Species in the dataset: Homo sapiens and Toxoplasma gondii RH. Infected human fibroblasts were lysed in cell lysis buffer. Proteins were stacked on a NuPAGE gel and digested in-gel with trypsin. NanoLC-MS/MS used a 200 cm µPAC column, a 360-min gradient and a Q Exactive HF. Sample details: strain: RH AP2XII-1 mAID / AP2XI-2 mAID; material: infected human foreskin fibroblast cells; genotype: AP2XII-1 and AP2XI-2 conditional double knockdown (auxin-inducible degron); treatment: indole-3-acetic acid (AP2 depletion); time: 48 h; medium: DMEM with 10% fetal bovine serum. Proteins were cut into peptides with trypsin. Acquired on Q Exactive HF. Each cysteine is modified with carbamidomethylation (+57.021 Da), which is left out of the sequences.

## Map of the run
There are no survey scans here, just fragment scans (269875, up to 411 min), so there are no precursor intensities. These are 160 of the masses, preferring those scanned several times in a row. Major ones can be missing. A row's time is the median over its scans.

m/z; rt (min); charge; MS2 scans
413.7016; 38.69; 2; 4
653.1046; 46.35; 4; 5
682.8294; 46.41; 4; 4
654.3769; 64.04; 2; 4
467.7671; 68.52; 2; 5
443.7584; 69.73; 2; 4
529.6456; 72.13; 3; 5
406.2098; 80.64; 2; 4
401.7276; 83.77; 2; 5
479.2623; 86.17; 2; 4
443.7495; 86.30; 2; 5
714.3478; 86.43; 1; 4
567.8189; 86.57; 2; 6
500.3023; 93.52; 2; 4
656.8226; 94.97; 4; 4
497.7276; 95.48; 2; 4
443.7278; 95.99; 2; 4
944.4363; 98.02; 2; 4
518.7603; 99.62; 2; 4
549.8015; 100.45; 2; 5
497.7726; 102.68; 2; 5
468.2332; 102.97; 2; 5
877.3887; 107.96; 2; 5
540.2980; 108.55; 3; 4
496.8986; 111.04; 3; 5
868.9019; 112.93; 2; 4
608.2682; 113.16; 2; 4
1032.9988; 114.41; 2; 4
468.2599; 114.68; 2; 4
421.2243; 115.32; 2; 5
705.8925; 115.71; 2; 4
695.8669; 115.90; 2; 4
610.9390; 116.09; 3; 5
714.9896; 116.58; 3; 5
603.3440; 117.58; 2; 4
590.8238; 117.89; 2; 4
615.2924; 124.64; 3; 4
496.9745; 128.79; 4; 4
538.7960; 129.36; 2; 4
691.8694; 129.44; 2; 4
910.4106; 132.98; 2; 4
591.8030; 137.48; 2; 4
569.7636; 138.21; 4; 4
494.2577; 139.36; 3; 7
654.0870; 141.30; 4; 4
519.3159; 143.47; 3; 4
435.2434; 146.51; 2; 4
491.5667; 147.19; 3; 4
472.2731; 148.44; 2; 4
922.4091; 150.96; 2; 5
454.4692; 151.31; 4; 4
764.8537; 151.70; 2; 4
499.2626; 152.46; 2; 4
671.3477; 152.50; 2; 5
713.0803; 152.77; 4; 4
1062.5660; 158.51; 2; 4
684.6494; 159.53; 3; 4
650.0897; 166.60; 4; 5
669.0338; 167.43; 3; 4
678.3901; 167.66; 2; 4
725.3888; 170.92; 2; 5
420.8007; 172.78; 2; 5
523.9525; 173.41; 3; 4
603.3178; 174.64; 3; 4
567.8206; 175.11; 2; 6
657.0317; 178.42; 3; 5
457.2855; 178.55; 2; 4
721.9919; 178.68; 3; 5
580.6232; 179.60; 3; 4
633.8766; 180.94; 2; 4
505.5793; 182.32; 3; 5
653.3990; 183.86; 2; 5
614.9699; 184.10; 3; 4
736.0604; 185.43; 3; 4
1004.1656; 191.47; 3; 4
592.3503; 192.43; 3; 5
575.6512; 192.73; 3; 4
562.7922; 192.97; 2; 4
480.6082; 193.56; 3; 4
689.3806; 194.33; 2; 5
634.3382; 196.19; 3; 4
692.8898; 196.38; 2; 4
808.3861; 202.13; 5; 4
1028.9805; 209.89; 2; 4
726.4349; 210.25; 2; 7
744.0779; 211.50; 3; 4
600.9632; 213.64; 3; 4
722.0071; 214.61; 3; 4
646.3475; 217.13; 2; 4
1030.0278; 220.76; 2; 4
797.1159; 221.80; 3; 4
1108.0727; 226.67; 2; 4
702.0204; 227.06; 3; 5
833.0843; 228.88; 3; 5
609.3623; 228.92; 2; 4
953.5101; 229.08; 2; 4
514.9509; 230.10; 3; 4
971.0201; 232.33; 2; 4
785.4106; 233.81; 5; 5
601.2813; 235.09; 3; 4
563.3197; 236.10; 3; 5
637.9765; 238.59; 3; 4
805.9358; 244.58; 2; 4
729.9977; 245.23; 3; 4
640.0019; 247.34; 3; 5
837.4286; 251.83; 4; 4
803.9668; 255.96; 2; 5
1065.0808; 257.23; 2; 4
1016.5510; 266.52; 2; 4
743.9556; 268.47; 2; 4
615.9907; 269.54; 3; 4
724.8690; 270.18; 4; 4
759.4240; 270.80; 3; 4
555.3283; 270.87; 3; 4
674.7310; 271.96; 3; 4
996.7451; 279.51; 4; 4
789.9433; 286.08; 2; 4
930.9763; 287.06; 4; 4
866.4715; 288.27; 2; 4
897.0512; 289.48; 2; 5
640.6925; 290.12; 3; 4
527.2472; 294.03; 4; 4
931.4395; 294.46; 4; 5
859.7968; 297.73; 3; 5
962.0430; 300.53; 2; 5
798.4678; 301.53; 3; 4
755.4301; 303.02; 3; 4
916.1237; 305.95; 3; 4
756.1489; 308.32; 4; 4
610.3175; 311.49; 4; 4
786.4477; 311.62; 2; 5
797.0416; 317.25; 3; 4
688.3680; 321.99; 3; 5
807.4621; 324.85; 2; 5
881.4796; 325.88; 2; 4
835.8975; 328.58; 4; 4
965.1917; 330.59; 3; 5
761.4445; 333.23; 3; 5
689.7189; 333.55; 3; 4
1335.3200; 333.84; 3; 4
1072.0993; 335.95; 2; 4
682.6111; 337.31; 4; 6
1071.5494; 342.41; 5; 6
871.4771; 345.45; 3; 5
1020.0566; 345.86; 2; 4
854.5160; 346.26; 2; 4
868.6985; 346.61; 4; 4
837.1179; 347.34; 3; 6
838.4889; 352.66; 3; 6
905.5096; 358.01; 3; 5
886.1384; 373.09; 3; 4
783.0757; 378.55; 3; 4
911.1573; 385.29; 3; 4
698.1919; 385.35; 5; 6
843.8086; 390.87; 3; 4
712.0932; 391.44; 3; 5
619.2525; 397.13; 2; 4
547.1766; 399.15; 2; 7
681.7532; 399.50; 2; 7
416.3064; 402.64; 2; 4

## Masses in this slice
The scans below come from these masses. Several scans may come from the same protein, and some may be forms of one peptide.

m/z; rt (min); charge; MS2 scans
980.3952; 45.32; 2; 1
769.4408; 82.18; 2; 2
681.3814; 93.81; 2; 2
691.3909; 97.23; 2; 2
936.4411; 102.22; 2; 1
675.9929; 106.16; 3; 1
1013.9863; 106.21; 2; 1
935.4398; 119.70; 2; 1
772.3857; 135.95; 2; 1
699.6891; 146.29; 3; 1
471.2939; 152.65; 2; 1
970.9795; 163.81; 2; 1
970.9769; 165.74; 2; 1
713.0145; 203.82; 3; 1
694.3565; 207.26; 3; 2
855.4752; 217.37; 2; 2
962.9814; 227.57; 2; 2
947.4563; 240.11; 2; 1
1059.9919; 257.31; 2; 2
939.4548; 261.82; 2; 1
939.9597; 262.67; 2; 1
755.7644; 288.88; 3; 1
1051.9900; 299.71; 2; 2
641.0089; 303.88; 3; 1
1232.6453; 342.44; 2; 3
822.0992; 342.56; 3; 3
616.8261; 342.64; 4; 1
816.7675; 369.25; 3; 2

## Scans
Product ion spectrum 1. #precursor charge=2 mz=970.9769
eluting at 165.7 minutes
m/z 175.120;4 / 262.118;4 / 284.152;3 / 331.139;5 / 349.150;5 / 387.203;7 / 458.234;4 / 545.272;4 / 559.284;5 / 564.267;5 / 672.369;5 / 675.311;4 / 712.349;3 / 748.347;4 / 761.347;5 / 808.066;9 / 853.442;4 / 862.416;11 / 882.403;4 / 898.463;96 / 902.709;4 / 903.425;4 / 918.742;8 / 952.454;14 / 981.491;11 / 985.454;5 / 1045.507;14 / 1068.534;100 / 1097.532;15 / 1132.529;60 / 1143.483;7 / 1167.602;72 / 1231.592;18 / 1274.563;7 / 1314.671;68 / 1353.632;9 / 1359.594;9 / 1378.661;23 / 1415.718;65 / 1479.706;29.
Peak assignments: [(175.120, "y1+ +R"), (387.203, "y3+ +PD"), (458.234, "y4+ +A"), (559.284, "y5+ +T"), (672.369, "y6+ +L"), (898.463, "y8+ +PE"), (1045.507, "y9+ +M[+15.9949]"), (1132.529, "y10+ +S"), (1231.592, "y11+ +V"), (1378.661, "y12+ +F"), (1479.706, "y13+ +T"), (262.118, "b2+ +FN"), (349.150, "b3+ +S"), (1068.534, "y10-CH4SO+"), (1167.602, "y11-CH4SO+"), (1314.671, "y12-CH4SO+"), (1415.718, "y13-CH4SO+"), (331.139, "b3-H2O+"), (545.272, "b5-H2O+")]
Candidate: FNSLTFVSM[+15.9949]PELTAPDR
Match confidence: confident
Runners-up: none

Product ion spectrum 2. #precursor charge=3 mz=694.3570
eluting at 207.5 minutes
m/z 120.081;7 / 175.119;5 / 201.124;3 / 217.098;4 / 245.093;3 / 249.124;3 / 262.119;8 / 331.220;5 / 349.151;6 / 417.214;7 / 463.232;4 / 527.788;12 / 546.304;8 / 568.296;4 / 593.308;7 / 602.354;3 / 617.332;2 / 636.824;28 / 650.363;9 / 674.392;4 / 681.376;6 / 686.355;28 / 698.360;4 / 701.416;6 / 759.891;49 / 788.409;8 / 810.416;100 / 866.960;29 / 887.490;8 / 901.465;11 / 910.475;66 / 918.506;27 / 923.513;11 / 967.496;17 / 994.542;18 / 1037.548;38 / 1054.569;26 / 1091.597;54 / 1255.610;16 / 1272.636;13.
Against scan 1, this peptide measures about 140.11 Da heavier. Shared peaks include that scan's b2+, b3+ and y1+. Moved by the same mass: scan 1's y10+ to 1272.636 (y11+ here).
Peak assignments: [(175.119, "y1+ +R"), (331.220, "y2+ +R"), (1054.569, "y9+"), (527.788, "y9++"), (593.308, "y10++ +M"), (1272.636, "y11+ +S"), (636.824, "y11++"), (686.355, "y12++ +V"), (759.891, "y13++ +F"), (810.416, "y14++ +T"), (866.960, "y15++ +L"), (910.475, "y16++ +S"), (967.496, "y17++ +N"), (262.119, "b2+ +FN"), (349.151, "b3+ +S"), (698.360, "y6-NH3+"), (1037.548, "y9-NH3+"), (1255.610, "y11-NH3+"), (901.465, "y16-H2O++"), (245.093, "b2-NH3+"), (201.124, "SL internal"), (249.124, "TF internal"), (120.081, "imm F")]
Candidate: FNSLTFVSMPELTAPDRR
Match confidence: confident
Runners-up: none

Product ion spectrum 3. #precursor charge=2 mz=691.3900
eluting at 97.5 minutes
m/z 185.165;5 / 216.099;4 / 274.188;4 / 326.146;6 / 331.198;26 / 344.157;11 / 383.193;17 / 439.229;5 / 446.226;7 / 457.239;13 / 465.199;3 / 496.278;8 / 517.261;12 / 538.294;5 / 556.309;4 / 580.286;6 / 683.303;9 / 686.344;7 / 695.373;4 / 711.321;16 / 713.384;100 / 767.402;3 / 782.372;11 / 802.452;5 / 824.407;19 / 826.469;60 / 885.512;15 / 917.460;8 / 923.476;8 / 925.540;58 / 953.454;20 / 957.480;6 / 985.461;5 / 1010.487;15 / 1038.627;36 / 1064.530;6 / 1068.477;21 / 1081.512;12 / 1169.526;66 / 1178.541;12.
Peak assignments: [(331.198, "y3+ +PSK"), (446.226, "y4+ +D"), (517.261, "y5+ +A"), (713.384, "y7+ +PV"), (826.469, "y8+ +L"), (925.540, "y9+ +V"), (1038.627, "y10+ +L"), (216.099, "b2+ +NT"), (344.157, "b3+ +Q"), (457.239, "b4+ +L"), (556.309, "b5+ +V"), (695.373, "y7-H2O+"), (326.146, "b3-H2O+"), (439.229, "b4-H2O+"), (538.294, "b5-H2O+"), (383.193, "PVAD internal")]
Candidate: NTQLVLPVADPSK
Match confidence: confident
Runners-up: none

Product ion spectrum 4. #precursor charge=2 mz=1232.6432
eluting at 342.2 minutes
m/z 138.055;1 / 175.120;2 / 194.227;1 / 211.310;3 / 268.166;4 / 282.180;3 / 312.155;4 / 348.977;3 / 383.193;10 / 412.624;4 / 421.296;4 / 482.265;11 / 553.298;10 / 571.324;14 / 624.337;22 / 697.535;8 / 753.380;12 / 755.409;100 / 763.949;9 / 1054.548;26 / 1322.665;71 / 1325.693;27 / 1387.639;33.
Peak assignments: [(175.120, "y1+ +R"), (571.324, "y5+"), (755.409, "y7+ +PS"), (312.155, "b3+ +DPV"), (383.193, "b4+ +A"), (482.265, "b5+ +V"), (553.298, "b6+ +A"), (624.337, "b7+ +A"), (268.166, "PVA internal")]
Candidate: DPVAVAAVELLEQNLM[+15.9949]PSPGELR
Match confidence: fairly confident
Runners-up: none

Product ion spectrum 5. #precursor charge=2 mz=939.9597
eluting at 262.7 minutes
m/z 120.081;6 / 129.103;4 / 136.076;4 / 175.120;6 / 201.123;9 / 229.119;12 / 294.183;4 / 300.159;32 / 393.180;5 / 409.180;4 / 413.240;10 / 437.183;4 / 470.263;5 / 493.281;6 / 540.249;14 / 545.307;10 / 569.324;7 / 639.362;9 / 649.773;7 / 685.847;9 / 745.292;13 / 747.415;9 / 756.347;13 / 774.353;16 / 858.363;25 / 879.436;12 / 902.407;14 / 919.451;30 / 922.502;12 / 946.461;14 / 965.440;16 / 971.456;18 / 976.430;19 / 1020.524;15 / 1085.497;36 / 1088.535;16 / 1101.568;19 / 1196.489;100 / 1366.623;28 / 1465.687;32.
Peak assignments: [(393.180, "y3+ +MDK"), (540.249, "y4+ +F"), (774.353, "y6+ +SF"), (1196.489, "y10+"), (1366.623, "y12+ +GI"), (1465.687, "y13+ +V"), (229.119, "b2+ +DI"), (300.159, "b3+ +A"), (413.240, "b4+ +L"), (569.324, "b6+ +VG"), (129.103, "y1-H2O+"), (756.347, "y6-H2O+"), (201.123, "a2+"), (120.081, "imm F"), (136.076, "imm Y")]
Candidate: DIALVGIGYSDSFFMDK selected as M+1
Match confidence: confident
Runners-up: none

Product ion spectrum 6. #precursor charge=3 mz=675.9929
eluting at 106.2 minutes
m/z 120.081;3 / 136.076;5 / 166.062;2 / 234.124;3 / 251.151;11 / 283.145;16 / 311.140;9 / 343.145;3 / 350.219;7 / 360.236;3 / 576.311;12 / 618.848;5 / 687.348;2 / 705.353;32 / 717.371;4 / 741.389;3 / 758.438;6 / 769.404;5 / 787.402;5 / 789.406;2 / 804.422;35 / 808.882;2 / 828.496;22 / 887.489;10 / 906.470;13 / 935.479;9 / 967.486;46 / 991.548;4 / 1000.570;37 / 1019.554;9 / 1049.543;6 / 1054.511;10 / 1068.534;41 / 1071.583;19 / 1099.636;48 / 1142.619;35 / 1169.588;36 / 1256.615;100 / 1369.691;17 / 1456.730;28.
Peak assignments: [(360.236, "y3+ +GKR"), (576.311, "y5+ +SE"), (705.353, "y6+ +E"), (804.422, "y7+ +V"), (967.486, "y8+ +Y"), (1068.534, "y9+ +T"), (1169.588, "y10+ +T"), (1256.615, "y11+ +S"), (1369.691, "y12+ +I"), (1456.730, "y13+ +S"), (808.882, "y14++ +C"), (311.140, "b2+ +FY"), (687.348, "y6-H2O+"), (787.402, "y7-NH3+"), (283.145, "a2+"), (120.081, "imm F"), (136.076, "imm Y")]
Candidate: FYVCSISTTYVESEGKR
Match confidence: confident
Runners-up: none
Probably mixed in: IHVLEAQDLIAK/2 at m/z 675.40, with b2+ 251.151, b3+ 350.219, y7+ 758.438, y8+ 887.489, b8+ 906.470, y9+ 1000.570, b9+ 1019.554, y10+ 1099.636

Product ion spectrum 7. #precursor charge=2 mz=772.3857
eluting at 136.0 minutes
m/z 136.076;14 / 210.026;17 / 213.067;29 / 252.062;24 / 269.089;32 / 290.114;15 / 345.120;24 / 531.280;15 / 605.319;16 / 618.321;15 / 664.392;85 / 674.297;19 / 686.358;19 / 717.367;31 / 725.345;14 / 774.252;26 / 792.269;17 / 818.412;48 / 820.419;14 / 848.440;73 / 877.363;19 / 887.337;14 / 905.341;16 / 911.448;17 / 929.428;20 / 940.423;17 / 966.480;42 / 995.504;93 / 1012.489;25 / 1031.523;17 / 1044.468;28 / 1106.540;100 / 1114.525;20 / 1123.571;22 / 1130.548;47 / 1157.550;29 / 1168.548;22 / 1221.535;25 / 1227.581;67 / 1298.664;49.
Peak assignments: [(605.319, "y5+"), (848.440, "y8+ +GSV"), (995.504, "y9+ +F"), (1123.571, "y10+ +Q"), (686.358, "y6-H2O+"), (1106.540, "y10-NH3+"), (290.114, "b3-H2O+"), (136.076, "imm Y")]
Candidate: YSGLQFGSVESLEK
Match confidence: fairly confident
Runners-up: none

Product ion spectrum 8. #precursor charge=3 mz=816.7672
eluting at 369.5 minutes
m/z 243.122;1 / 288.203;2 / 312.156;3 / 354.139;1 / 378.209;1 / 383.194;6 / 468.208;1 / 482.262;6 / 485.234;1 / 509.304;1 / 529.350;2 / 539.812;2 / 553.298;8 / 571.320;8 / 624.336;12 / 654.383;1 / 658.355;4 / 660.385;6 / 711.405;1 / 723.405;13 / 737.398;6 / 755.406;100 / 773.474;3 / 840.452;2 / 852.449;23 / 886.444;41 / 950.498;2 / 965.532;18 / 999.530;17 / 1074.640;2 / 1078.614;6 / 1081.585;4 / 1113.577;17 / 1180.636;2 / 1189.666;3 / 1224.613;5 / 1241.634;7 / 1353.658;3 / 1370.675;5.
Relative to scan 4, this peptide measures about 15.99 Da lighter. The peaks in common include scan 4's b3+, b4+, b5+, b6+, b7+, y5+ and y7+.
Peak assignments: [(288.203, "y2+ +LR"), (571.320, "y5+ +PGE"), (658.355, "y6+ +S"), (755.406, "y7+ +P"), (378.209, "y7++"), (886.444, "y8+ +M"), (999.530, "y9+ +L"), (1113.577, "y10+ +N"), (1241.634, "y11+ +Q"), (1370.675, "y12+ +E"), (312.156, "b3+ +DPV"), (383.194, "b4+ +A"), (482.262, "b5+ +V"), (553.298, "b6+ +A"), (624.336, "b7+ +A"), (723.405, "b8+ +V"), (852.449, "b9+ +E"), (965.532, "b10+ +L"), (1078.614, "b11+ +L"), (737.398, "y7-H2O+"), (1224.613, "y11-NH3+"), (1353.658, "y12-NH3+"), (468.208, "PSPGE internal"), (485.234, "LEQN internal")]
Candidate: DPVAVAAVELLEQNLMPSPGELR
Match confidence: confident
Runners-up: none

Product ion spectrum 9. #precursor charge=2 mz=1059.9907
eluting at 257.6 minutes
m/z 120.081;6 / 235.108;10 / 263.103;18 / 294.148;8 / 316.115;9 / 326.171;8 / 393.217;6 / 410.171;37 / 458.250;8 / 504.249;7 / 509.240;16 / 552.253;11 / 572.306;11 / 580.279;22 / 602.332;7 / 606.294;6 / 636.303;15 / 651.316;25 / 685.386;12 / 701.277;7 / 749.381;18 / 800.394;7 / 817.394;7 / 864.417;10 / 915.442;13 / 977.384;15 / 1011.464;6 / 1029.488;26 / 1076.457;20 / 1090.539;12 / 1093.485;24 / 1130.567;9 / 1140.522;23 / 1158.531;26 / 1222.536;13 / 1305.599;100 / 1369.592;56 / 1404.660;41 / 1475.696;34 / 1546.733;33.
Peak assignments: [(294.148, "y2+ +M[+15.9949]K"), (393.217, "y3+ +V"), (636.303, "y5+ +NE"), (749.381, "y6+ +L"), (864.417, "y7+ +D"), (1093.485, "y9+ +ND"), (1222.536, "y10+ +E"), (1369.592, "y11+ +F"), (263.103, "b2+ +DF"), (410.171, "b3+ +F"), (509.240, "b4+ +V"), (580.279, "b5+ +A"), (651.316, "b6+ +A"), (504.249, "y4-H2O+"), (572.306, "y5-CH4SO+"), (685.386, "y6-CH4SO+"), (915.442, "y8-CH4SO+"), (1029.488, "y9-CH4SO+"), (1076.457, "y9-NH3+"), (1158.531, "y10-CH4SO+"), (1305.599, "y11-CH4SO+"), (1404.660, "y12-CH4SO+"), (1475.696, "y13-CH4SO+"), (1546.733, "y14-CH4SO+"), (235.108, "a2+"), (120.081, "imm F")]
Candidate: DFFVAAVFENDDLNEVM[+15.9949]K
Match confidence: confident
Runners-up: none

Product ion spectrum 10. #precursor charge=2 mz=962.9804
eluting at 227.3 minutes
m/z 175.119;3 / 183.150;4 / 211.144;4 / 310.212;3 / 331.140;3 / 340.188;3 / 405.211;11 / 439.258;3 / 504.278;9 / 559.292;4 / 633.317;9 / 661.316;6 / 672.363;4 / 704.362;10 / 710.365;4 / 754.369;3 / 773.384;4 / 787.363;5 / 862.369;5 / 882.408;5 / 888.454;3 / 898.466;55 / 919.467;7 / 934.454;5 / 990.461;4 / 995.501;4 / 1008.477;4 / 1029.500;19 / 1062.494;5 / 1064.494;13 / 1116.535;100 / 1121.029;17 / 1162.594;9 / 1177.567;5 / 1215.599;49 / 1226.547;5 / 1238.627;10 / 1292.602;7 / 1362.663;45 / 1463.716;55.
Relative to scan 1, this peptide measures about 15.99 Da lighter. Shared peaks include scan 1's y1+, y5+, y6+ and y8+. Moved by the same mass: that scan's y9+ to 1029.500, y10+ to 1116.535, y11+ to 1215.599, y12+ to 1362.663, y13+ to 1463.716.
Peak assignments: [(175.119, "y1+ +R"), (559.292, "y5+"), (672.363, "y6+ +L"), (898.466, "y8+ +PE"), (1029.500, "y9+ +M"), (1116.535, "y10+ +S"), (1215.599, "y11+ +V"), (1362.663, "y12+ +F"), (1463.716, "y13+ +T"), (710.365, "b6+"), (331.140, "b3-H2O+"), (340.188, "PEL internal")]
Candidate: FNSLTFVSMPELTAPDR
Match confidence: confident
Runners-up: none

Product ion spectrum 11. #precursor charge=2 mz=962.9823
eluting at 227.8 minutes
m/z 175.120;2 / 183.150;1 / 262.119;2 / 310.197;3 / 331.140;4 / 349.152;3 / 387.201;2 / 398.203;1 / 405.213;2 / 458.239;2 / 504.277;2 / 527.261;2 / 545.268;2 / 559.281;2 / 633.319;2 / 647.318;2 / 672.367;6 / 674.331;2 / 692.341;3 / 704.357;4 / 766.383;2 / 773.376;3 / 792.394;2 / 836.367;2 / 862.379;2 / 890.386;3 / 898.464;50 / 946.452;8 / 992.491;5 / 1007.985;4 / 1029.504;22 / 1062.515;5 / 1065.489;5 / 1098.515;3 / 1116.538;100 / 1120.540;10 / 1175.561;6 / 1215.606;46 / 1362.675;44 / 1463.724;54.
The same precursor as scan 10. Shared peaks include scan 10's y5+, y6+, y8+, y9+, y10+, y11+, y12+ and y13+.
Peak assignments: [(175.120, "y1+ +R"), (387.201, "y3+ +PD"), (458.239, "y4+ +A"), (559.281, "y5+ +T"), (672.367, "y6+ +L"), (898.464, "y8+ +PE"), (1029.504, "y9+ +M"), (1116.538, "y10+ +S"), (1215.606, "y11+ +V"), (1362.675, "y12+ +F"), (1463.724, "y13+ +T"), (262.119, "b2+ +FN"), (349.152, "b3+ +S"), (331.140, "b3-H2O+"), (545.268, "b5-H2O+"), (692.341, "b6-H2O+"), (792.394, "b7-NH3+")]
Candidate: FNSLTFVSMPELTAPDR
Match confidence: confident
Runners-up: none

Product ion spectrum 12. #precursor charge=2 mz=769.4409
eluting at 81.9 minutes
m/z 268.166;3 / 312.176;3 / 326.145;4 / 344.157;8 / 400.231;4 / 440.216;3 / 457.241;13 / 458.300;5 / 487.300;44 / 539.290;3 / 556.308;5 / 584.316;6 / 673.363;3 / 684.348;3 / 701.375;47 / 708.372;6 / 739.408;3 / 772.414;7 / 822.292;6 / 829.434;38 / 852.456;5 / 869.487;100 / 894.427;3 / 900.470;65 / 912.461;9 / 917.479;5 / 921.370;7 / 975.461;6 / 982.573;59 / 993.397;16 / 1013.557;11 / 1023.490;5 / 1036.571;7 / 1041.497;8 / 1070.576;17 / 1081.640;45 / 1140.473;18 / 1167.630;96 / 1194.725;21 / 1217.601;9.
Compared with scan 3, the neutral mass is about 156.10 Da heavier. Shared peaks include scan 3's b3+, b4+ and b5+. Shifted by that mass: that scan's y3+ to 487.300 (y4+ here), y5+ to 673.363 (y6+ here), y7+ to 869.487 (y8+ here), y8+ to 982.573 (y9+ here), y9+ to 1081.640 (y10+ here).
Peak assignments: [(487.300, "y4+"), (673.363, "y6+ +AD"), (869.487, "y8+ +PV"), (982.573, "y9+ +L"), (1081.640, "y10+ +V"), (1194.725, "y11+ +L"), (344.157, "b3+ +NTQ"), (457.241, "b4+ +L"), (556.308, "b5+ +V"), (584.316, "y5-H2O+"), (852.456, "y8-NH3+"), (326.145, "b3-H2O+"), (440.216, "b4-NH3+"), (268.166, "PVA internal")]
Candidate: NTQLVLPVADPSKR
Match confidence: fairly confident
Runners-up: none

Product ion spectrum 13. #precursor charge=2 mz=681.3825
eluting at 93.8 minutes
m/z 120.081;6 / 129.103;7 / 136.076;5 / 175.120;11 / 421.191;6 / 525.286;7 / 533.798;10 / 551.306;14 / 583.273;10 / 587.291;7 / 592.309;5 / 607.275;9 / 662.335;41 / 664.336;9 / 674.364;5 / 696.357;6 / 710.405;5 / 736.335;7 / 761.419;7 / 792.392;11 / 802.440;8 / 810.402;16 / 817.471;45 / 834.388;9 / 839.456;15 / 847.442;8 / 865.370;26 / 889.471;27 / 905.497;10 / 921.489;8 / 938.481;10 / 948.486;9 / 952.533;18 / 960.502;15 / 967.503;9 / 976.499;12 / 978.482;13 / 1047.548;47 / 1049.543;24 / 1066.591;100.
Peak assignments: [(889.471, "y10+"), (960.502, "y11+ +A"), (1047.548, "y12+ +S"), (129.103, "y1-H2O+")]
Candidate: LSISAGTPSTKGGGK selected as M+1
Match confidence: tentative
Runners-up: none

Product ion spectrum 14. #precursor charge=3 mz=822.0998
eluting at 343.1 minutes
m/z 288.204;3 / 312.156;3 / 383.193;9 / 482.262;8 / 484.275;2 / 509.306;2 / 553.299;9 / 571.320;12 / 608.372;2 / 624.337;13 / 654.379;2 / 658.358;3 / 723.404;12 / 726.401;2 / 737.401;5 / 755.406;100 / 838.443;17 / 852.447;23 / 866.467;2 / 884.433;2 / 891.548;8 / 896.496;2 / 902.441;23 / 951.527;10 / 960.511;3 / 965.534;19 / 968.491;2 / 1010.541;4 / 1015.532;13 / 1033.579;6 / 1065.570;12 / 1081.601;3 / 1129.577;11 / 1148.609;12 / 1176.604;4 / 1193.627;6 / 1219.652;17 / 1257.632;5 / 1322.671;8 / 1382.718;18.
Same neutral mass as scan 4, at another charge. Shared peaks include that scan's b3+, b4+, b5+, b6+, b7+, y5+ and y7+.
Peak assignments: [(288.204, "y2+ +LR"), (571.320, "y5+ +PGE"), (658.358, "y6+ +S"), (755.406, "y7+ +P"), (902.441, "y8+ +M[+15.9949]"), (1015.532, "y9+ +L"), (1129.577, "y10+ +N"), (1257.632, "y11+ +Q"), (312.156, "b3+ +DPV"), (383.193, "b4+ +A"), (482.262, "b5+ +V"), (553.299, "b6+ +A"), (624.337, "b7+ +A"), (723.404, "b8+ +V"), (852.447, "b9+ +E"), (965.534, "b10+ +L"), (737.401, "y7-H2O+"), (838.443, "y8-CH4SO+"), (884.433, "y8-H2O+"), (951.527, "y9-CH4SO+"), (1065.570, "y10-CH4SO+"), (1193.627, "y11-CH4SO+"), (1322.671, "y12-CH4SO+"), (484.275, "LLEQ internal"), (509.306, "PVAVAA internal")]
Candidate: DPVAVAAVELLEQNLM[+15.9949]PSPGELR
Match confidence: confident
Runners-up: none

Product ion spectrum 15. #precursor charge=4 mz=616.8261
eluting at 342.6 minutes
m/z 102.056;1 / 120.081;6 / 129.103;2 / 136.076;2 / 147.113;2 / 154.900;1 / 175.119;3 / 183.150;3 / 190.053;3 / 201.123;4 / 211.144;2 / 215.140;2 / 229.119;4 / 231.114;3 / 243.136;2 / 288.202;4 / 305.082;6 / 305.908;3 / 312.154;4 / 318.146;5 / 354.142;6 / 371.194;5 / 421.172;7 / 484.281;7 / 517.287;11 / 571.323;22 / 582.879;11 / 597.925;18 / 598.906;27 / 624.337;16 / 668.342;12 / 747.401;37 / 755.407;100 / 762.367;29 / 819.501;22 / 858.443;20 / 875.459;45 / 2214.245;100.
The same neutral mass as scan 14, in a different charge state and at about the same time. Shared peaks include that scan's b3+, b7+, y2+, y5+ and y7+.
Peak assignments: [(175.119, "y1+ +R"), (288.202, "y2+ +L"), (571.323, "y5+ +PGE"), (755.407, "y7+ +PS"), (312.154, "b3+ +DPV"), (624.337, "b7+"), (371.194, "LEQ internal"), (484.281, "LLEQ internal"), (102.056, "imm E")]
Candidate: DPVAVAAVELLEQNLM[+15.9949]PSPGELR
Match confidence: fairly confident
Runners-up: none

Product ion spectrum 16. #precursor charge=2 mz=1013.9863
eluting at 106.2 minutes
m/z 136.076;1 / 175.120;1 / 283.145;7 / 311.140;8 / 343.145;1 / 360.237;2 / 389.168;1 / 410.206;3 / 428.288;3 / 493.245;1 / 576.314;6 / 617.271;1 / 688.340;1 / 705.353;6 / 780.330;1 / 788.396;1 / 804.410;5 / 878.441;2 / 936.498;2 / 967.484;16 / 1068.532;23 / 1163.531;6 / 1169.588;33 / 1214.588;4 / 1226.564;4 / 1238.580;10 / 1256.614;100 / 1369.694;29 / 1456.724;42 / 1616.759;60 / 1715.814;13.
Peak assignments: [(175.120, "y1+ +R"), (360.237, "y3+ +GK"), (576.314, "y5+ +SE"), (705.353, "y6+ +E"), (804.410, "y7+ +V"), (967.484, "y8+ +Y"), (1068.532, "y9+ +T"), (1169.588, "y10+ +T"), (1256.614, "y11+ +S"), (1369.694, "y12+ +I"), (1456.724, "y13+ +S"), (1616.759, "y14+ +C"), (1715.814, "y15+ +V"), (311.140, "b2+ +FY"), (410.206, "b3+ +V"), (688.340, "y6-NH3+"), (1238.580, "y11-H2O+"), (283.145, "a2+"), (136.076, "imm Y")]
Candidate: FYVCSISTTYVESEGKR selected as M+1
Match confidence: confident
Runners-up: none

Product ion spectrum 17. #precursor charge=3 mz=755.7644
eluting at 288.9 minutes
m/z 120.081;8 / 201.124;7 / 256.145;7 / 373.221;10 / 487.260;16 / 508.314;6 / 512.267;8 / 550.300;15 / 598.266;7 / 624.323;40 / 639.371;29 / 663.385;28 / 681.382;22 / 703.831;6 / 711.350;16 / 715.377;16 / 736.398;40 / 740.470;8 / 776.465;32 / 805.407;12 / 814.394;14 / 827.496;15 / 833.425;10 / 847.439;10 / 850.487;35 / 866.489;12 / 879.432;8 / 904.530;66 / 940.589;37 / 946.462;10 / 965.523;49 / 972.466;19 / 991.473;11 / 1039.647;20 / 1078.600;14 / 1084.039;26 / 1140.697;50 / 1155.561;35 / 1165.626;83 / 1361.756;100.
Peak assignments: [(373.221, "y3+ +PTR"), (487.260, "y4+ +N"), (624.323, "y5+ +H"), (850.487, "y7+ +LL"), (965.523, "y8+ +D"), (1078.600, "y9+ +L"), (1165.626, "y10+ +S"), (1361.756, "y12+ +PV"), (681.382, "y12++"), (550.300, "b5+"), (663.385, "b6+ +L"), (776.465, "b7+ +L"), (904.530, "b8+ +Q"), (736.398, "y13-H2O++"), (201.124, "SL internal")]
Candidate: DALLHLLQPVSLDLLHNPTR
Match confidence: confident
Runners-up: none

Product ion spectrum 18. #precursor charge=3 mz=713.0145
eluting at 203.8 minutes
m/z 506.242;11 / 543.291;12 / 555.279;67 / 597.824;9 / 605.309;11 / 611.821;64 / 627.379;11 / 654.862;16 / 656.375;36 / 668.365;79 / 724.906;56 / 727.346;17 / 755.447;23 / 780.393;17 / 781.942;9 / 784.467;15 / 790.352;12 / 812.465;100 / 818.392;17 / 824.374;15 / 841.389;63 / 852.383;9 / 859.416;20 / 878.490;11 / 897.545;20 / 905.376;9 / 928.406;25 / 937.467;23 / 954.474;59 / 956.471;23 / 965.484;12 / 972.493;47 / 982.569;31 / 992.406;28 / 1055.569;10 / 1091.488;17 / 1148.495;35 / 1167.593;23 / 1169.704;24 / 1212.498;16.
Peak assignments: [(790.352, "y6+"), (905.376, "y7+ +D"), (992.406, "y8+ +S"), (1212.498, "y10+ +GY"), (543.291, "b5+"), (656.375, "b6+ +L"), (755.447, "b7+ +V"), (812.465, "b8+ +G"), (982.569, "b10+ +IG"), (928.406, "y8-CH4SO+"), (1148.495, "y10-CH4SO+"), (784.467, "a8+")]
Candidate: SRDIALVGIGYSDSFFM[+15.9949]DK
Match confidence: confident
Runners-up: none

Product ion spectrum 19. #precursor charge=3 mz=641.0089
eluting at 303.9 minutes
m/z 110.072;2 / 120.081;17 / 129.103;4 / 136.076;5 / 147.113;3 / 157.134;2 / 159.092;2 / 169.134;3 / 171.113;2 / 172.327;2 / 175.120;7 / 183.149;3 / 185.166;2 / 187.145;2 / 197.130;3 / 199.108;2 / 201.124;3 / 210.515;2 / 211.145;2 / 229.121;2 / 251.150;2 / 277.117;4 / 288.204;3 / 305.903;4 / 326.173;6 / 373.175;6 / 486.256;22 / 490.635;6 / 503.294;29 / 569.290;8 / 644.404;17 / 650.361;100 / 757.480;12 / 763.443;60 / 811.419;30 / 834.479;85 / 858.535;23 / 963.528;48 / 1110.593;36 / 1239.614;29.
Peak assignments: [(175.120, "y1+ +R"), (288.204, "y2+ +L"), (503.294, "y4+ +NT"), (650.361, "y5+ +F"), (763.443, "y6+ +L"), (834.479, "y7+ +A"), (963.528, "y8+ +E"), (1110.593, "y9+ +F"), (373.175, "b3+ +DKE"), (486.256, "b4+ +I"), (811.419, "b7+ +PVE"), (169.134, "PV-CO internal"), (183.149, "IP-CO internal"), (197.130, "PV internal"), (211.145, "IP internal"), (277.117, "EF internal"), (326.173, "PVE internal"), (120.081, "imm F")]
Candidate: DKEIPVEFEALFNTLR
Match confidence: confident
Runners-up: none

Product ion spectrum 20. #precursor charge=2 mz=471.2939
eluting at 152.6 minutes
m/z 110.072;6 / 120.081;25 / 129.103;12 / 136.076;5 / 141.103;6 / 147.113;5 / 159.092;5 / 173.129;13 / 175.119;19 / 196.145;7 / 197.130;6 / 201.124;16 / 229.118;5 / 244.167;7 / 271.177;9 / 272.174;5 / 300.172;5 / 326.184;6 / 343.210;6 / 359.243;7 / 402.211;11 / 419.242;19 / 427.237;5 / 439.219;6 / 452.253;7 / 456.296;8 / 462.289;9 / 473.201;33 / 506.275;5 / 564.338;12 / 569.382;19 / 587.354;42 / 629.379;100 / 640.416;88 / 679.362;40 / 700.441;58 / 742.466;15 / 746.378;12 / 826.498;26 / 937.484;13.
Peak assignments: [(175.119, "y1+ +R"), (359.243, "y3+ +LA"), (587.354, "y5+ +DI"), (700.441, "y6+ +L"), (452.253, "b4-H2O+"), (462.289, "p-H2O++")]
Candidate: QLLDILAR
Match confidence: fairly confident
Runners-up: none
Probably mixed in: IWALLPAR/2 at m/z 470.29, with b2+ 300.172, y3+ 343.210, y4+ 456.296, y6+ 640.416, y7+ 826.498

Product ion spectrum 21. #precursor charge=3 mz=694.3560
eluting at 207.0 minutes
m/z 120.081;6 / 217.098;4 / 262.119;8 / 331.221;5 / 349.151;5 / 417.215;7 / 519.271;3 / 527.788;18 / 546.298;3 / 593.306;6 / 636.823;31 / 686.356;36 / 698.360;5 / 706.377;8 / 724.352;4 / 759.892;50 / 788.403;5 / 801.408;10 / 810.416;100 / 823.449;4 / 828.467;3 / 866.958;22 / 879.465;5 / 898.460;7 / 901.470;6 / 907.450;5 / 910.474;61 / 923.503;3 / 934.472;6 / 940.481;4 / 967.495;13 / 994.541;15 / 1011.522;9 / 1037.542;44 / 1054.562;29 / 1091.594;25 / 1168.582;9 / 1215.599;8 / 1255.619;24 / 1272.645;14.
Same precursor as scan 2. Recurring here: that scan's y11+, y11++, y12++, y13++, y14++, y15++, y16++ and y17++.
Peak assignments: [(331.221, "y2+ +RR"), (828.467, "y7+"), (1054.562, "y9+ +PE"), (527.788, "y9++"), (593.306, "y10++ +M"), (1272.645, "y11+ +S"), (636.823, "y11++"), (686.356, "y12++ +V"), (759.892, "y13++ +F"), (810.416, "y14++ +T"), (866.958, "y15++ +L"), (910.474, "y16++ +S"), (967.495, "y17++ +N"), (262.119, "b2+ +FN"), (349.151, "b3+ +S"), (698.360, "y6-NH3+"), (940.481, "y8-NH3+"), (1037.542, "y9-NH3+"), (519.271, "y9-NH3++"), (1168.582, "y10-NH3+"), (1255.619, "y11-NH3+"), (801.408, "y14-H2O++"), (901.470, "y16-H2O++"), (120.081, "imm F")]
Candidate: FNSLTFVSMPELTAPDRR
Match confidence: confident
Runners-up: none

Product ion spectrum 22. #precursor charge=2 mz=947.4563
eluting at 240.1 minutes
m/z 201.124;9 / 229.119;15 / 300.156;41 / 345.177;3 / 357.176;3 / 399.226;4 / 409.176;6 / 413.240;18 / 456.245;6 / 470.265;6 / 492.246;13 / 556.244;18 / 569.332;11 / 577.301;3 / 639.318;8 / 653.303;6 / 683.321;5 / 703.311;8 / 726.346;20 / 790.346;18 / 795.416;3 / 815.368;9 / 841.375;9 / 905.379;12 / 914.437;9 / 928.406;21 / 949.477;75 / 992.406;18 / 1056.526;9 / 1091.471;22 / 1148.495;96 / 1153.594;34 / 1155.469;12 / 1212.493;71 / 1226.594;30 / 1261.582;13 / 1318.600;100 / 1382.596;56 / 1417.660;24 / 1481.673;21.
Compared with scan 18, this peptide measures about 243.12 Da lighter. Shared peaks include that scan's y6+, y7+, y8+ and y10+. Shifted by that mass: that scan's b8+ to 569.332 (b6+ here).
Peak assignments: [(409.176, "y3+ +M[+15.9949]DK"), (556.244, "y4+ +F"), (703.311, "y5+ +F"), (790.346, "y6+ +S"), (905.379, "y7+ +D"), (992.406, "y8+ +S"), (1155.469, "y9+ +Y"), (1212.493, "y10+ +G"), (1382.596, "y12+ +GI"), (1481.673, "y13+ +V"), (229.119, "b2+ +DI"), (300.156, "b3+ +A"), (413.240, "b4+ +L"), (569.332, "b6+ +VG"), (345.177, "y3-CH4SO+"), (492.246, "y4-CH4SO+"), (639.318, "y5-CH4SO+"), (726.346, "y6-CH4SO+"), (841.375, "y7-CH4SO+"), (928.406, "y8-CH4SO+"), (1091.471, "y9-CH4SO+"), (1148.495, "y10-CH4SO+"), (1261.582, "y11-CH4SO+"), (1318.600, "y12-CH4SO+"), (1417.660, "y13-CH4SO+"), (201.124, "a2+")]
Candidate: DIALVGIGYSDSFFM[+15.9949]DK
Match confidence: confident
Runners-up: none

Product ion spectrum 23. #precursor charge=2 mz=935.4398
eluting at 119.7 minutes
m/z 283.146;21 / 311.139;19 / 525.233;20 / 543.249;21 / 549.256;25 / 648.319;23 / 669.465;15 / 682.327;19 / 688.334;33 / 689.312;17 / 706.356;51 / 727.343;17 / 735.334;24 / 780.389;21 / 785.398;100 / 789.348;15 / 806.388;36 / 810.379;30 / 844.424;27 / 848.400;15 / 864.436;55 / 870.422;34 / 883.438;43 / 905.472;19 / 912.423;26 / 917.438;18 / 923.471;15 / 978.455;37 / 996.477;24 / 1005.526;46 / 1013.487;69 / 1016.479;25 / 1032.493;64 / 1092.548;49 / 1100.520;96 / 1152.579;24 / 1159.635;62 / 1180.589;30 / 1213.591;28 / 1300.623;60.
Relative to scan 6, this peptide measures about 156.09 Da lighter. Shared peaks include scan 6's b2+. Moved by the same mass: that scan's y6+ to 549.256 (y5+ here), y7+ to 648.319 (y6+ here), y9+ to 912.423 (y8+ here), y10+ to 1013.487 (y9+ here), y11+ to 1100.520 (y10+ here).
Peak assignments: [(549.256, "y5+"), (648.319, "y6+ +V"), (912.423, "y8+ +TY"), (1013.487, "y9+ +T"), (1100.520, "y10+ +S"), (1213.591, "y11+ +I"), (1300.623, "y12+ +S"), (311.139, "b2+ +FY"), (283.146, "a2+")]
Candidate: FYVCSISTTYVESEGK
Match confidence: confident
Runners-up: none

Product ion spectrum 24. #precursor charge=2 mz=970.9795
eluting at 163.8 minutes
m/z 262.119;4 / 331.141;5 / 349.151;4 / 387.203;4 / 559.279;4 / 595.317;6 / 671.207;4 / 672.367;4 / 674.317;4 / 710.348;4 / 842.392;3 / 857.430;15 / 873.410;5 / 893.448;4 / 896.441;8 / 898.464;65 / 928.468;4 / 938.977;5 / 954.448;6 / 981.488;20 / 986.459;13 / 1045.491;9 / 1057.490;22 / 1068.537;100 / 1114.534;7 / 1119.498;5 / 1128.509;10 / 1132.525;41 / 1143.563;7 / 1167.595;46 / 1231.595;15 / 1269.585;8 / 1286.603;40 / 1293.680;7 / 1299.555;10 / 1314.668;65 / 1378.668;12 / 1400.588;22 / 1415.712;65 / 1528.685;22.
Same precursor as scan 1, but 2 min earlier. Recurring here: that scan's y3+, y5+, y6+, y8+, y9+, y10+, y11+ and y12+.
Peak assignments: [(387.203, "y3+ +PDR"), (559.279, "y5+ +TA"), (672.367, "y6+ +L"), (898.464, "y8+ +PE"), (1045.491, "y9+ +M[+15.9949]"), (1132.525, "y10+ +S"), (1231.595, "y11+ +V"), (1378.668, "y12+ +F"), (262.119, "b2+ +FN"), (349.151, "b3+ +S"), (710.348, "b6+ +LTF"), (896.441, "b8+ +VS"), (1269.585, "b11+ +M[+15.9949]PE"), (1068.537, "y10-CH4SO+"), (1114.534, "y10-H2O+"), (1167.595, "y11-CH4SO+"), (1314.668, "y12-CH4SO+"), (1415.712, "y13-CH4SO+"), (331.141, "b3-H2O+"), (938.977, "p-CH4SO++")]
Candidate: FNSLTFVSM[+15.9949]PELTAPDR
Match confidence: confident
Runners-up: none

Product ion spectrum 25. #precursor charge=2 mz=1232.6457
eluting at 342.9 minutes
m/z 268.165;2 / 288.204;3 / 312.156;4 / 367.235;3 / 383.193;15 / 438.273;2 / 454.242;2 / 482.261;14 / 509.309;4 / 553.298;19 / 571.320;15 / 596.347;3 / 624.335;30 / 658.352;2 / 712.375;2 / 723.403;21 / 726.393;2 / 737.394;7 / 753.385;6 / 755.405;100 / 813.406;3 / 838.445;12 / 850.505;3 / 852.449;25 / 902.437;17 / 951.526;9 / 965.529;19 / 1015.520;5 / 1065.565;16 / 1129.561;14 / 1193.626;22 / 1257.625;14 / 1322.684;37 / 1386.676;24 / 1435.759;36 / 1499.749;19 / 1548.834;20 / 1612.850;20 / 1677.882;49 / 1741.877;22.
Same neutral mass as scan 14, at another charge and at about the same time. Shared peaks include scan 14's y2+, y5+, y6+, y7+, y8+, y9+, y10+ and y11+.
Peak assignments: [(288.204, "y2+ +LR"), (571.320, "y5+ +PGE"), (658.352, "y6+ +S"), (755.405, "y7+ +P"), (902.437, "y8+ +M[+15.9949]"), (1015.520, "y9+ +L"), (1129.561, "y10+ +N"), (1257.625, "y11+ +Q"), (1386.676, "y12+ +E"), (1499.749, "y13+ +L"), (1612.850, "y14+ +L"), (1741.877, "y15+ +E"), (312.156, "b3+ +DPV"), (383.193, "b4+ +A"), (482.261, "b5+ +V"), (553.298, "b6+ +A"), (624.335, "b7+ +A"), (723.403, "b8+ +V"), (852.449, "b9+ +E"), (965.529, "b10+ +L"), (737.394, "y7-H2O+"), (838.445, "y8-CH4SO+"), (951.526, "y9-CH4SO+"), (1065.565, "y10-CH4SO+"), (1193.626, "y11-CH4SO+"), (1435.759, "y13-CH4SO+"), (1548.834, "y14-CH4SO+"), (1677.882, "y15-CH4SO+"), (268.165, "PVA internal"), (367.235, "PVAV internal"), (438.273, "PVAVA internal"), (509.309, "PVAVAA internal")]
Candidate: DPVAVAAVELLEQNLM[+15.9949]PSPGELR
Match confidence: confident
Runners-up: none

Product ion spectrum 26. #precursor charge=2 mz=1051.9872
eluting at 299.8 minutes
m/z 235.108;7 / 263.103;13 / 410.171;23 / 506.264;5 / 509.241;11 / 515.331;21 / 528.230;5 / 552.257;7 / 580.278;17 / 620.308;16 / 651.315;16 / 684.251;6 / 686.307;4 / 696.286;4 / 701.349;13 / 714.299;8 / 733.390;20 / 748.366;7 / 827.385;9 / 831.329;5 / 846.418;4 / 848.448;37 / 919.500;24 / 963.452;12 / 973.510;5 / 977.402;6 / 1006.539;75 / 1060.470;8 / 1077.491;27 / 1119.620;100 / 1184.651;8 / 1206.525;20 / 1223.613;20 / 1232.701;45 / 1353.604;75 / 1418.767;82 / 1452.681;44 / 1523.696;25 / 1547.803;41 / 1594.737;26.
Relative to scan 9, the neutral mass is about 16.01 Da lighter. Recurring here: scan 9's b2+, b3+, b4+, b5+ and b6+. Shifted by that mass: that scan's y5+ to 620.308, y6+ to 733.390, y9+ to 1077.491, y10+ to 1206.525, y11+ to 1353.604.
Peak assignments: [(506.264, "y4+"), (620.308, "y5+ +N"), (733.390, "y6+ +L"), (963.452, "y8+ +DD"), (1077.491, "y9+ +N"), (1206.525, "y10+ +E"), (1353.604, "y11+ +F"), (1452.681, "y12+ +V"), (1523.696, "y13+ +A"), (1594.737, "y14+ +A"), (263.103, "b2+ +DF"), (410.171, "b3+ +F"), (509.241, "b4+ +V"), (580.278, "b5+ +A"), (651.315, "b6+ +A"), (1060.470, "y9-NH3+"), (235.108, "a2+")]
Candidate: DFFVAAVFENDDLNEVMK
Match confidence: fairly confident
Runners-up: none

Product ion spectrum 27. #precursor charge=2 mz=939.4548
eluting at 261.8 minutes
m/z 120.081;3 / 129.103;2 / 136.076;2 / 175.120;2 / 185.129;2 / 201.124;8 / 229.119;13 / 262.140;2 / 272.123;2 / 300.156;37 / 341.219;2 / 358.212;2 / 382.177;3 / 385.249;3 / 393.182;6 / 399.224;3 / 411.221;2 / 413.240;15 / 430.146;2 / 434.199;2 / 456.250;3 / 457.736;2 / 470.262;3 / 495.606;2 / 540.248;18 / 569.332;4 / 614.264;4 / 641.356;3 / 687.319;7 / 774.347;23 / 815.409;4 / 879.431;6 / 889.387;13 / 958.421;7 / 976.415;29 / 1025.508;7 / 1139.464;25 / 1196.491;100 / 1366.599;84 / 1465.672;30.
Compared with scan 22, the neutral mass is about 16.00 Da lighter. The peaks in common include scan 22's b2+, b3+, b4+ and b6+. Shifted by that mass: scan 22's y3+ to 393.182, y4+ to 540.248, y5+ to 687.319, y6+ to 774.347, y7+ to 889.387.
Peak assignments: [(262.140, "y2+ +DK"), (393.182, "y3+ +M"), (540.248, "y4+ +F"), (687.319, "y5+ +F"), (774.347, "y6+ +S"), (889.387, "y7+ +D"), (976.415, "y8+ +S"), (1139.464, "y9+ +Y"), (1196.491, "y10+ +G"), (1366.599, "y12+ +GI"), (1465.672, "y13+ +V"), (229.119, "b2+ +DI"), (300.156, "b3+ +A"), (413.240, "b4+ +L"), (569.332, "b6+ +VG"), (129.103, "y1-H2O+"), (201.124, "a2+"), (185.129, "IA internal"), (341.219, "ALVG internal"), (382.177, "SFF internal"), (120.081, "imm F"), (136.076, "imm Y")]
Candidate: DIALVGIGYSDSFFMDK
Match confidence: confident
Runners-up: none

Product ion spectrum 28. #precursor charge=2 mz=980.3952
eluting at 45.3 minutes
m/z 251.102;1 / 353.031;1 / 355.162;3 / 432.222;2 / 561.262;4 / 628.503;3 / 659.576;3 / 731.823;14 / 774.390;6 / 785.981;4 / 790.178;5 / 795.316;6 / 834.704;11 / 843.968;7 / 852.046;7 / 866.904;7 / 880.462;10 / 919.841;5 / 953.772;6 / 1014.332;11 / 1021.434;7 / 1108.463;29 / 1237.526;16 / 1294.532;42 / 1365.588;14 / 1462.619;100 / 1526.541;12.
Peak assignments: [(432.222, "y3+ +QER"), (561.262, "y4+ +E"), (1021.434, "y8+"), (1108.463, "y9+ +S"), (1237.526, "y10+ +E"), (1294.532, "y11+ +G"), (1365.588, "y12+ +A"), (1462.619, "y13+ +P"), (731.823, "y13++"), (251.102, "b2+ +YS"), (355.162, "PAGE internal")]
Candidate: YSSCPAGESCSNVEQER
Match confidence: confident
Runners-up: none

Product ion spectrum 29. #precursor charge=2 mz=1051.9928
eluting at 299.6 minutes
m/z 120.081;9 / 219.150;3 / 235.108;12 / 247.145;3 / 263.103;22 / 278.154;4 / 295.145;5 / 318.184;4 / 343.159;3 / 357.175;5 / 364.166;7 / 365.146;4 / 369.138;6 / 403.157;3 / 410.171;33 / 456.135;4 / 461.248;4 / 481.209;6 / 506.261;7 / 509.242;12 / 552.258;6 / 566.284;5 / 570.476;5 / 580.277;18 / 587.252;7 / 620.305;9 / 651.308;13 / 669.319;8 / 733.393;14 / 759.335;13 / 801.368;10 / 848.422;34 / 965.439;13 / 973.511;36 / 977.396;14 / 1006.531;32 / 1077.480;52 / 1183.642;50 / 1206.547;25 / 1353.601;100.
Same precursor as scan 26 and at about the same time. Recurring here: that scan's b5+, b6+, y4+, y5+, y6+, y9+, y10+ and y11+.
Peak assignments: [(278.154, "y2+ +MK"), (506.261, "y4+ +EV"), (620.305, "y5+ +N"), (733.393, "y6+ +L"), (848.422, "y7+ +D"), (1077.480, "y9+ +ND"), (1206.547, "y10+ +E"), (1353.601, "y11+ +F"), (263.103, "b2+ +DF"), (410.171, "b3+ +F"), (509.242, "b4+ +V"), (580.277, "b5+ +A"), (651.308, "b6+ +A"), (235.108, "a2+"), (219.150, "FV-CO internal"), (247.145, "FV internal"), (295.145, "FF internal"), (318.184, "FVA internal"), (343.159, "DLN internal"), (357.175, "LNE internal"), (120.081, "imm F")]
Candidate: DFFVAAVFENDDLNEVMK
Match confidence: confident
Runners-up: none

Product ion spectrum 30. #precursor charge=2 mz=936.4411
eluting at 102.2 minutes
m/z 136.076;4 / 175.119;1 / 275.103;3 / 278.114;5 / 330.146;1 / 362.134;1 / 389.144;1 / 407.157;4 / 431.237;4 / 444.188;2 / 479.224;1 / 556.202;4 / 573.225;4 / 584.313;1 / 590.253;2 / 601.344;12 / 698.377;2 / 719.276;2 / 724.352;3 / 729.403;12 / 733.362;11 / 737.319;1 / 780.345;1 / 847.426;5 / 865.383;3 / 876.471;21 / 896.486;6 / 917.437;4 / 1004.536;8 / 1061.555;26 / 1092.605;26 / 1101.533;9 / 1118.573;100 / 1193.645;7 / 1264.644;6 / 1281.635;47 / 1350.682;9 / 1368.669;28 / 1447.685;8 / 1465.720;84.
Peak assignments: [(175.119, "y1+ +R"), (431.237, "y4+ +NAA"), (601.344, "y6+ +GL"), (729.403, "y7+ +Q"), (876.471, "y8+ +F"), (1004.536, "y9+ +Q"), (1061.555, "y10+ +G"), (1118.573, "y11+ +G"), (1281.635, "y12+ +Y"), (1368.669, "y13+ +S"), (1465.720, "y14+ +P"), (733.362, "y14++"), (407.157, "b3+ +[+42.0106]-SYN"), (584.313, "y6-NH3+"), (724.352, "y14-H2O++"), (275.103, "b2-H2O+"), (389.144, "b3-H2O+"), (278.114, "YN internal"), (136.076, "imm Y")]
Candidate: [+42.0106]-SYNPSYGGQFQGLNAAR
Match confidence: confident
Runners-up: none

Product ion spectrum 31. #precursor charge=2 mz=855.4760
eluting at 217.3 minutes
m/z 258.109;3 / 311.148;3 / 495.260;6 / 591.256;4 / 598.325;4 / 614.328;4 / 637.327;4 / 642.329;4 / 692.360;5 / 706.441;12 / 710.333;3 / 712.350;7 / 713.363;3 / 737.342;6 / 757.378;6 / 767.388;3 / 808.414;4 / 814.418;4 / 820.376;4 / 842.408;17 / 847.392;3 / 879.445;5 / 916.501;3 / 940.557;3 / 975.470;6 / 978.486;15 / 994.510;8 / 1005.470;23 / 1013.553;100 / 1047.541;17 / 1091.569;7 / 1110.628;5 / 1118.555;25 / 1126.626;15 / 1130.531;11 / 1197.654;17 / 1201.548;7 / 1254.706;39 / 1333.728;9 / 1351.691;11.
Peak assignments: [(916.501, "y8+"), (1013.553, "y9+ +P"), (1126.626, "y10+ +L"), (1197.654, "y11+ +A"), (1254.706, "y12+ +G"), (258.109, "b3+ +ADA"), (642.329, "y5-NH3+"), (495.260, "b6-H2O+")]
Candidate: ADAVVGALPGLSGQWIR
Match confidence: fairly confident
Runners-up: none

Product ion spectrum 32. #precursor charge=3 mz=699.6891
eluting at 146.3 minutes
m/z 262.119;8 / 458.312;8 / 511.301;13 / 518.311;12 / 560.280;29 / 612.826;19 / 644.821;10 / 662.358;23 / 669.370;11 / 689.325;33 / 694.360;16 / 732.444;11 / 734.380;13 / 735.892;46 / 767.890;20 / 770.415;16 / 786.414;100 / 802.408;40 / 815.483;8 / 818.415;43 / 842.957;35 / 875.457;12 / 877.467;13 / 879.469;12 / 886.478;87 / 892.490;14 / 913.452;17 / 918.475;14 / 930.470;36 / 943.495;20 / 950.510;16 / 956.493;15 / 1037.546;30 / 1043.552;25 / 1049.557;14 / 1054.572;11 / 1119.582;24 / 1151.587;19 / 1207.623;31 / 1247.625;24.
Relative to scan 2, this peptide measures about 16.00 Da heavier. Recurring here: that scan's b2+ and y9+. Moved by the same mass, divided by the ion's charge: that scan's y11++ to 644.821, y12++ to 694.360, y13++ to 767.890, y14++ to 818.415, y16++ to 918.475.
Peak assignments: [(1054.572, "y9+"), (644.821, "y11++ +SM[+15.9949]"), (694.360, "y12++ +V"), (767.890, "y13++ +F"), (818.415, "y14++ +T"), (918.475, "y16++ +SL"), (262.119, "b2+ +FN"), (1037.546, "y9-NH3+"), (612.826, "y11-CH4SO++"), (662.358, "y12-CH4SO++"), (735.892, "y13-CH4SO++"), (786.414, "y14-CH4SO++"), (886.478, "y16-CH4SO++")]
Candidate: FNSLTFVSM[+15.9949]PELTAPDRR
Match confidence: fairly confident
Runners-up: none

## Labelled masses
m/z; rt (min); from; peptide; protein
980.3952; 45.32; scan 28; YSSCPAGESCSNVEQER; AT hook motif-containing protein (A0A7J6JWL6)
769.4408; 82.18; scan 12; NTQLVLPVADPSKR; Uncharacterized protein (A0A0F7UV55)
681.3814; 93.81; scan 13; LSISAGTPSTKGGGK selected as M+1 (uncertain); AT hook motif-containing protein (A0A7J6JWL6), if the peptide is right
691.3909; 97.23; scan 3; NTQLVLPVADPSK; Uncharacterized protein (A0A0F7UV55)
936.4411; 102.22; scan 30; [+42.0106]-SYNPSYGGQFQGLNAAR; Uncharacterized protein (A0A0F7UV55)
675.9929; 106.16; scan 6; FYVCSISTTYVESEGKR; Uncharacterized protein (A0A0F7UV55)
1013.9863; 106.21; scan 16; FYVCSISTTYVESEGKR selected as M+1; Uncharacterized protein (A0A0F7UV55)
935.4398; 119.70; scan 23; FYVCSISTTYVESEGK; Uncharacterized protein (A0A0F7UV55)
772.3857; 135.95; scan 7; YSGLQFGSVESLEK; AT hook motif-containing protein (A0A7J6JWL6)
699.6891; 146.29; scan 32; FNSLTFVSM[+15.9949]PELTAPDRR; Uncharacterized protein (A0A0F7UV55)
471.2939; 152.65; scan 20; QLLDILAR; AT hook motif-containing protein (A0A7J6JWL6)
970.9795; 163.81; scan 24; FNSLTFVSM[+15.9949]PELTAPDR; Uncharacterized protein (A0A0F7UV55)
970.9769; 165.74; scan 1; FNSLTFVSM[+15.9949]PELTAPDR; Uncharacterized protein (A0A0F7UV55)
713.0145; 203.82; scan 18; SRDIALVGIGYSDSFFM[+15.9949]DK; Uncharacterized protein (A0A0F7UV55)
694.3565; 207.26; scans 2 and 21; FNSLTFVSMPELTAPDRR; Uncharacterized protein (A0A0F7UV55)
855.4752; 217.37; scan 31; ADAVVGALPGLSGQWIR; AT hook motif-containing protein (A0A7J6JWL6)
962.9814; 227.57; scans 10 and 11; FNSLTFVSMPELTAPDR; Uncharacterized protein (A0A0F7UV55)
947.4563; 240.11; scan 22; DIALVGIGYSDSFFM[+15.9949]DK; Uncharacterized protein (A0A0F7UV55)
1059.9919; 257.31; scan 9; DFFVAAVFENDDLNEVM[+15.9949]K; Uncharacterized protein (A0A0F7UV55)
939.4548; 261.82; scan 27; DIALVGIGYSDSFFMDK; Uncharacterized protein (A0A0F7UV55)
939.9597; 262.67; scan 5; DIALVGIGYSDSFFMDK selected as M+1; Uncharacterized protein (A0A0F7UV55)
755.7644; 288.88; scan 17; DALLHLLQPVSLDLLHNPTR; AT hook motif-containing protein (A0A7J6JWL6)
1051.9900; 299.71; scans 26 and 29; DFFVAAVFENDDLNEVMK; Uncharacterized protein (A0A0F7UV55)
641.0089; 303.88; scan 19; DKEIPVEFEALFNTLR; AT hook motif-containing protein (A0A7J6JWL6)
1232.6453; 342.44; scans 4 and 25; DPVAVAAVELLEQNLM[+15.9949]PSPGELR; Pyridine nucleotide-disulfide oxidoreductase domain-containing protein (A0A7J6KHS7)
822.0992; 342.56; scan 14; DPVAVAAVELLEQNLM[+15.9949]PSPGELR; Pyridine nucleotide-disulfide oxidoreductase domain-containing protein (A0A7J6KHS7)
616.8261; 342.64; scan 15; DPVAVAAVELLEQNLM[+15.9949]PSPGELR; Pyridine nucleotide-disulfide oxidoreductase domain-containing protein (A0A7J6KHS7)
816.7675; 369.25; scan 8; DPVAVAAVELLEQNLMPSPGELR; Pyridine nucleotide-disulfide oxidoreductase domain-containing protein (A0A7J6KHS7)

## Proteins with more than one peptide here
- Scans 1, 2, 3, 5, 6, 9, 10, 11, 12, 16, 18, 21, 22, 23, 24, 26, 27, 29, 30 and 32: 10 peptides of Uncharacterized protein (BN1205_049160, A0A0F7UV55, Toxoplasma gondii). These scans cover residues 2-18, 49-84, 108-121 and 124-159 of its 223 residues.
- Scans 7, 17, 19, 20, 28 and 31: 6 peptides of AT hook motif-containing protein (TGRH88_048950, A0A7J6JWL6, Toxoplasma gondii). These scans cover residues 2150-2171, 2395-2411, 2421-2440, 3078-3094 and 3649-3664 of its 3801 residues. Scan 13 may belong here too.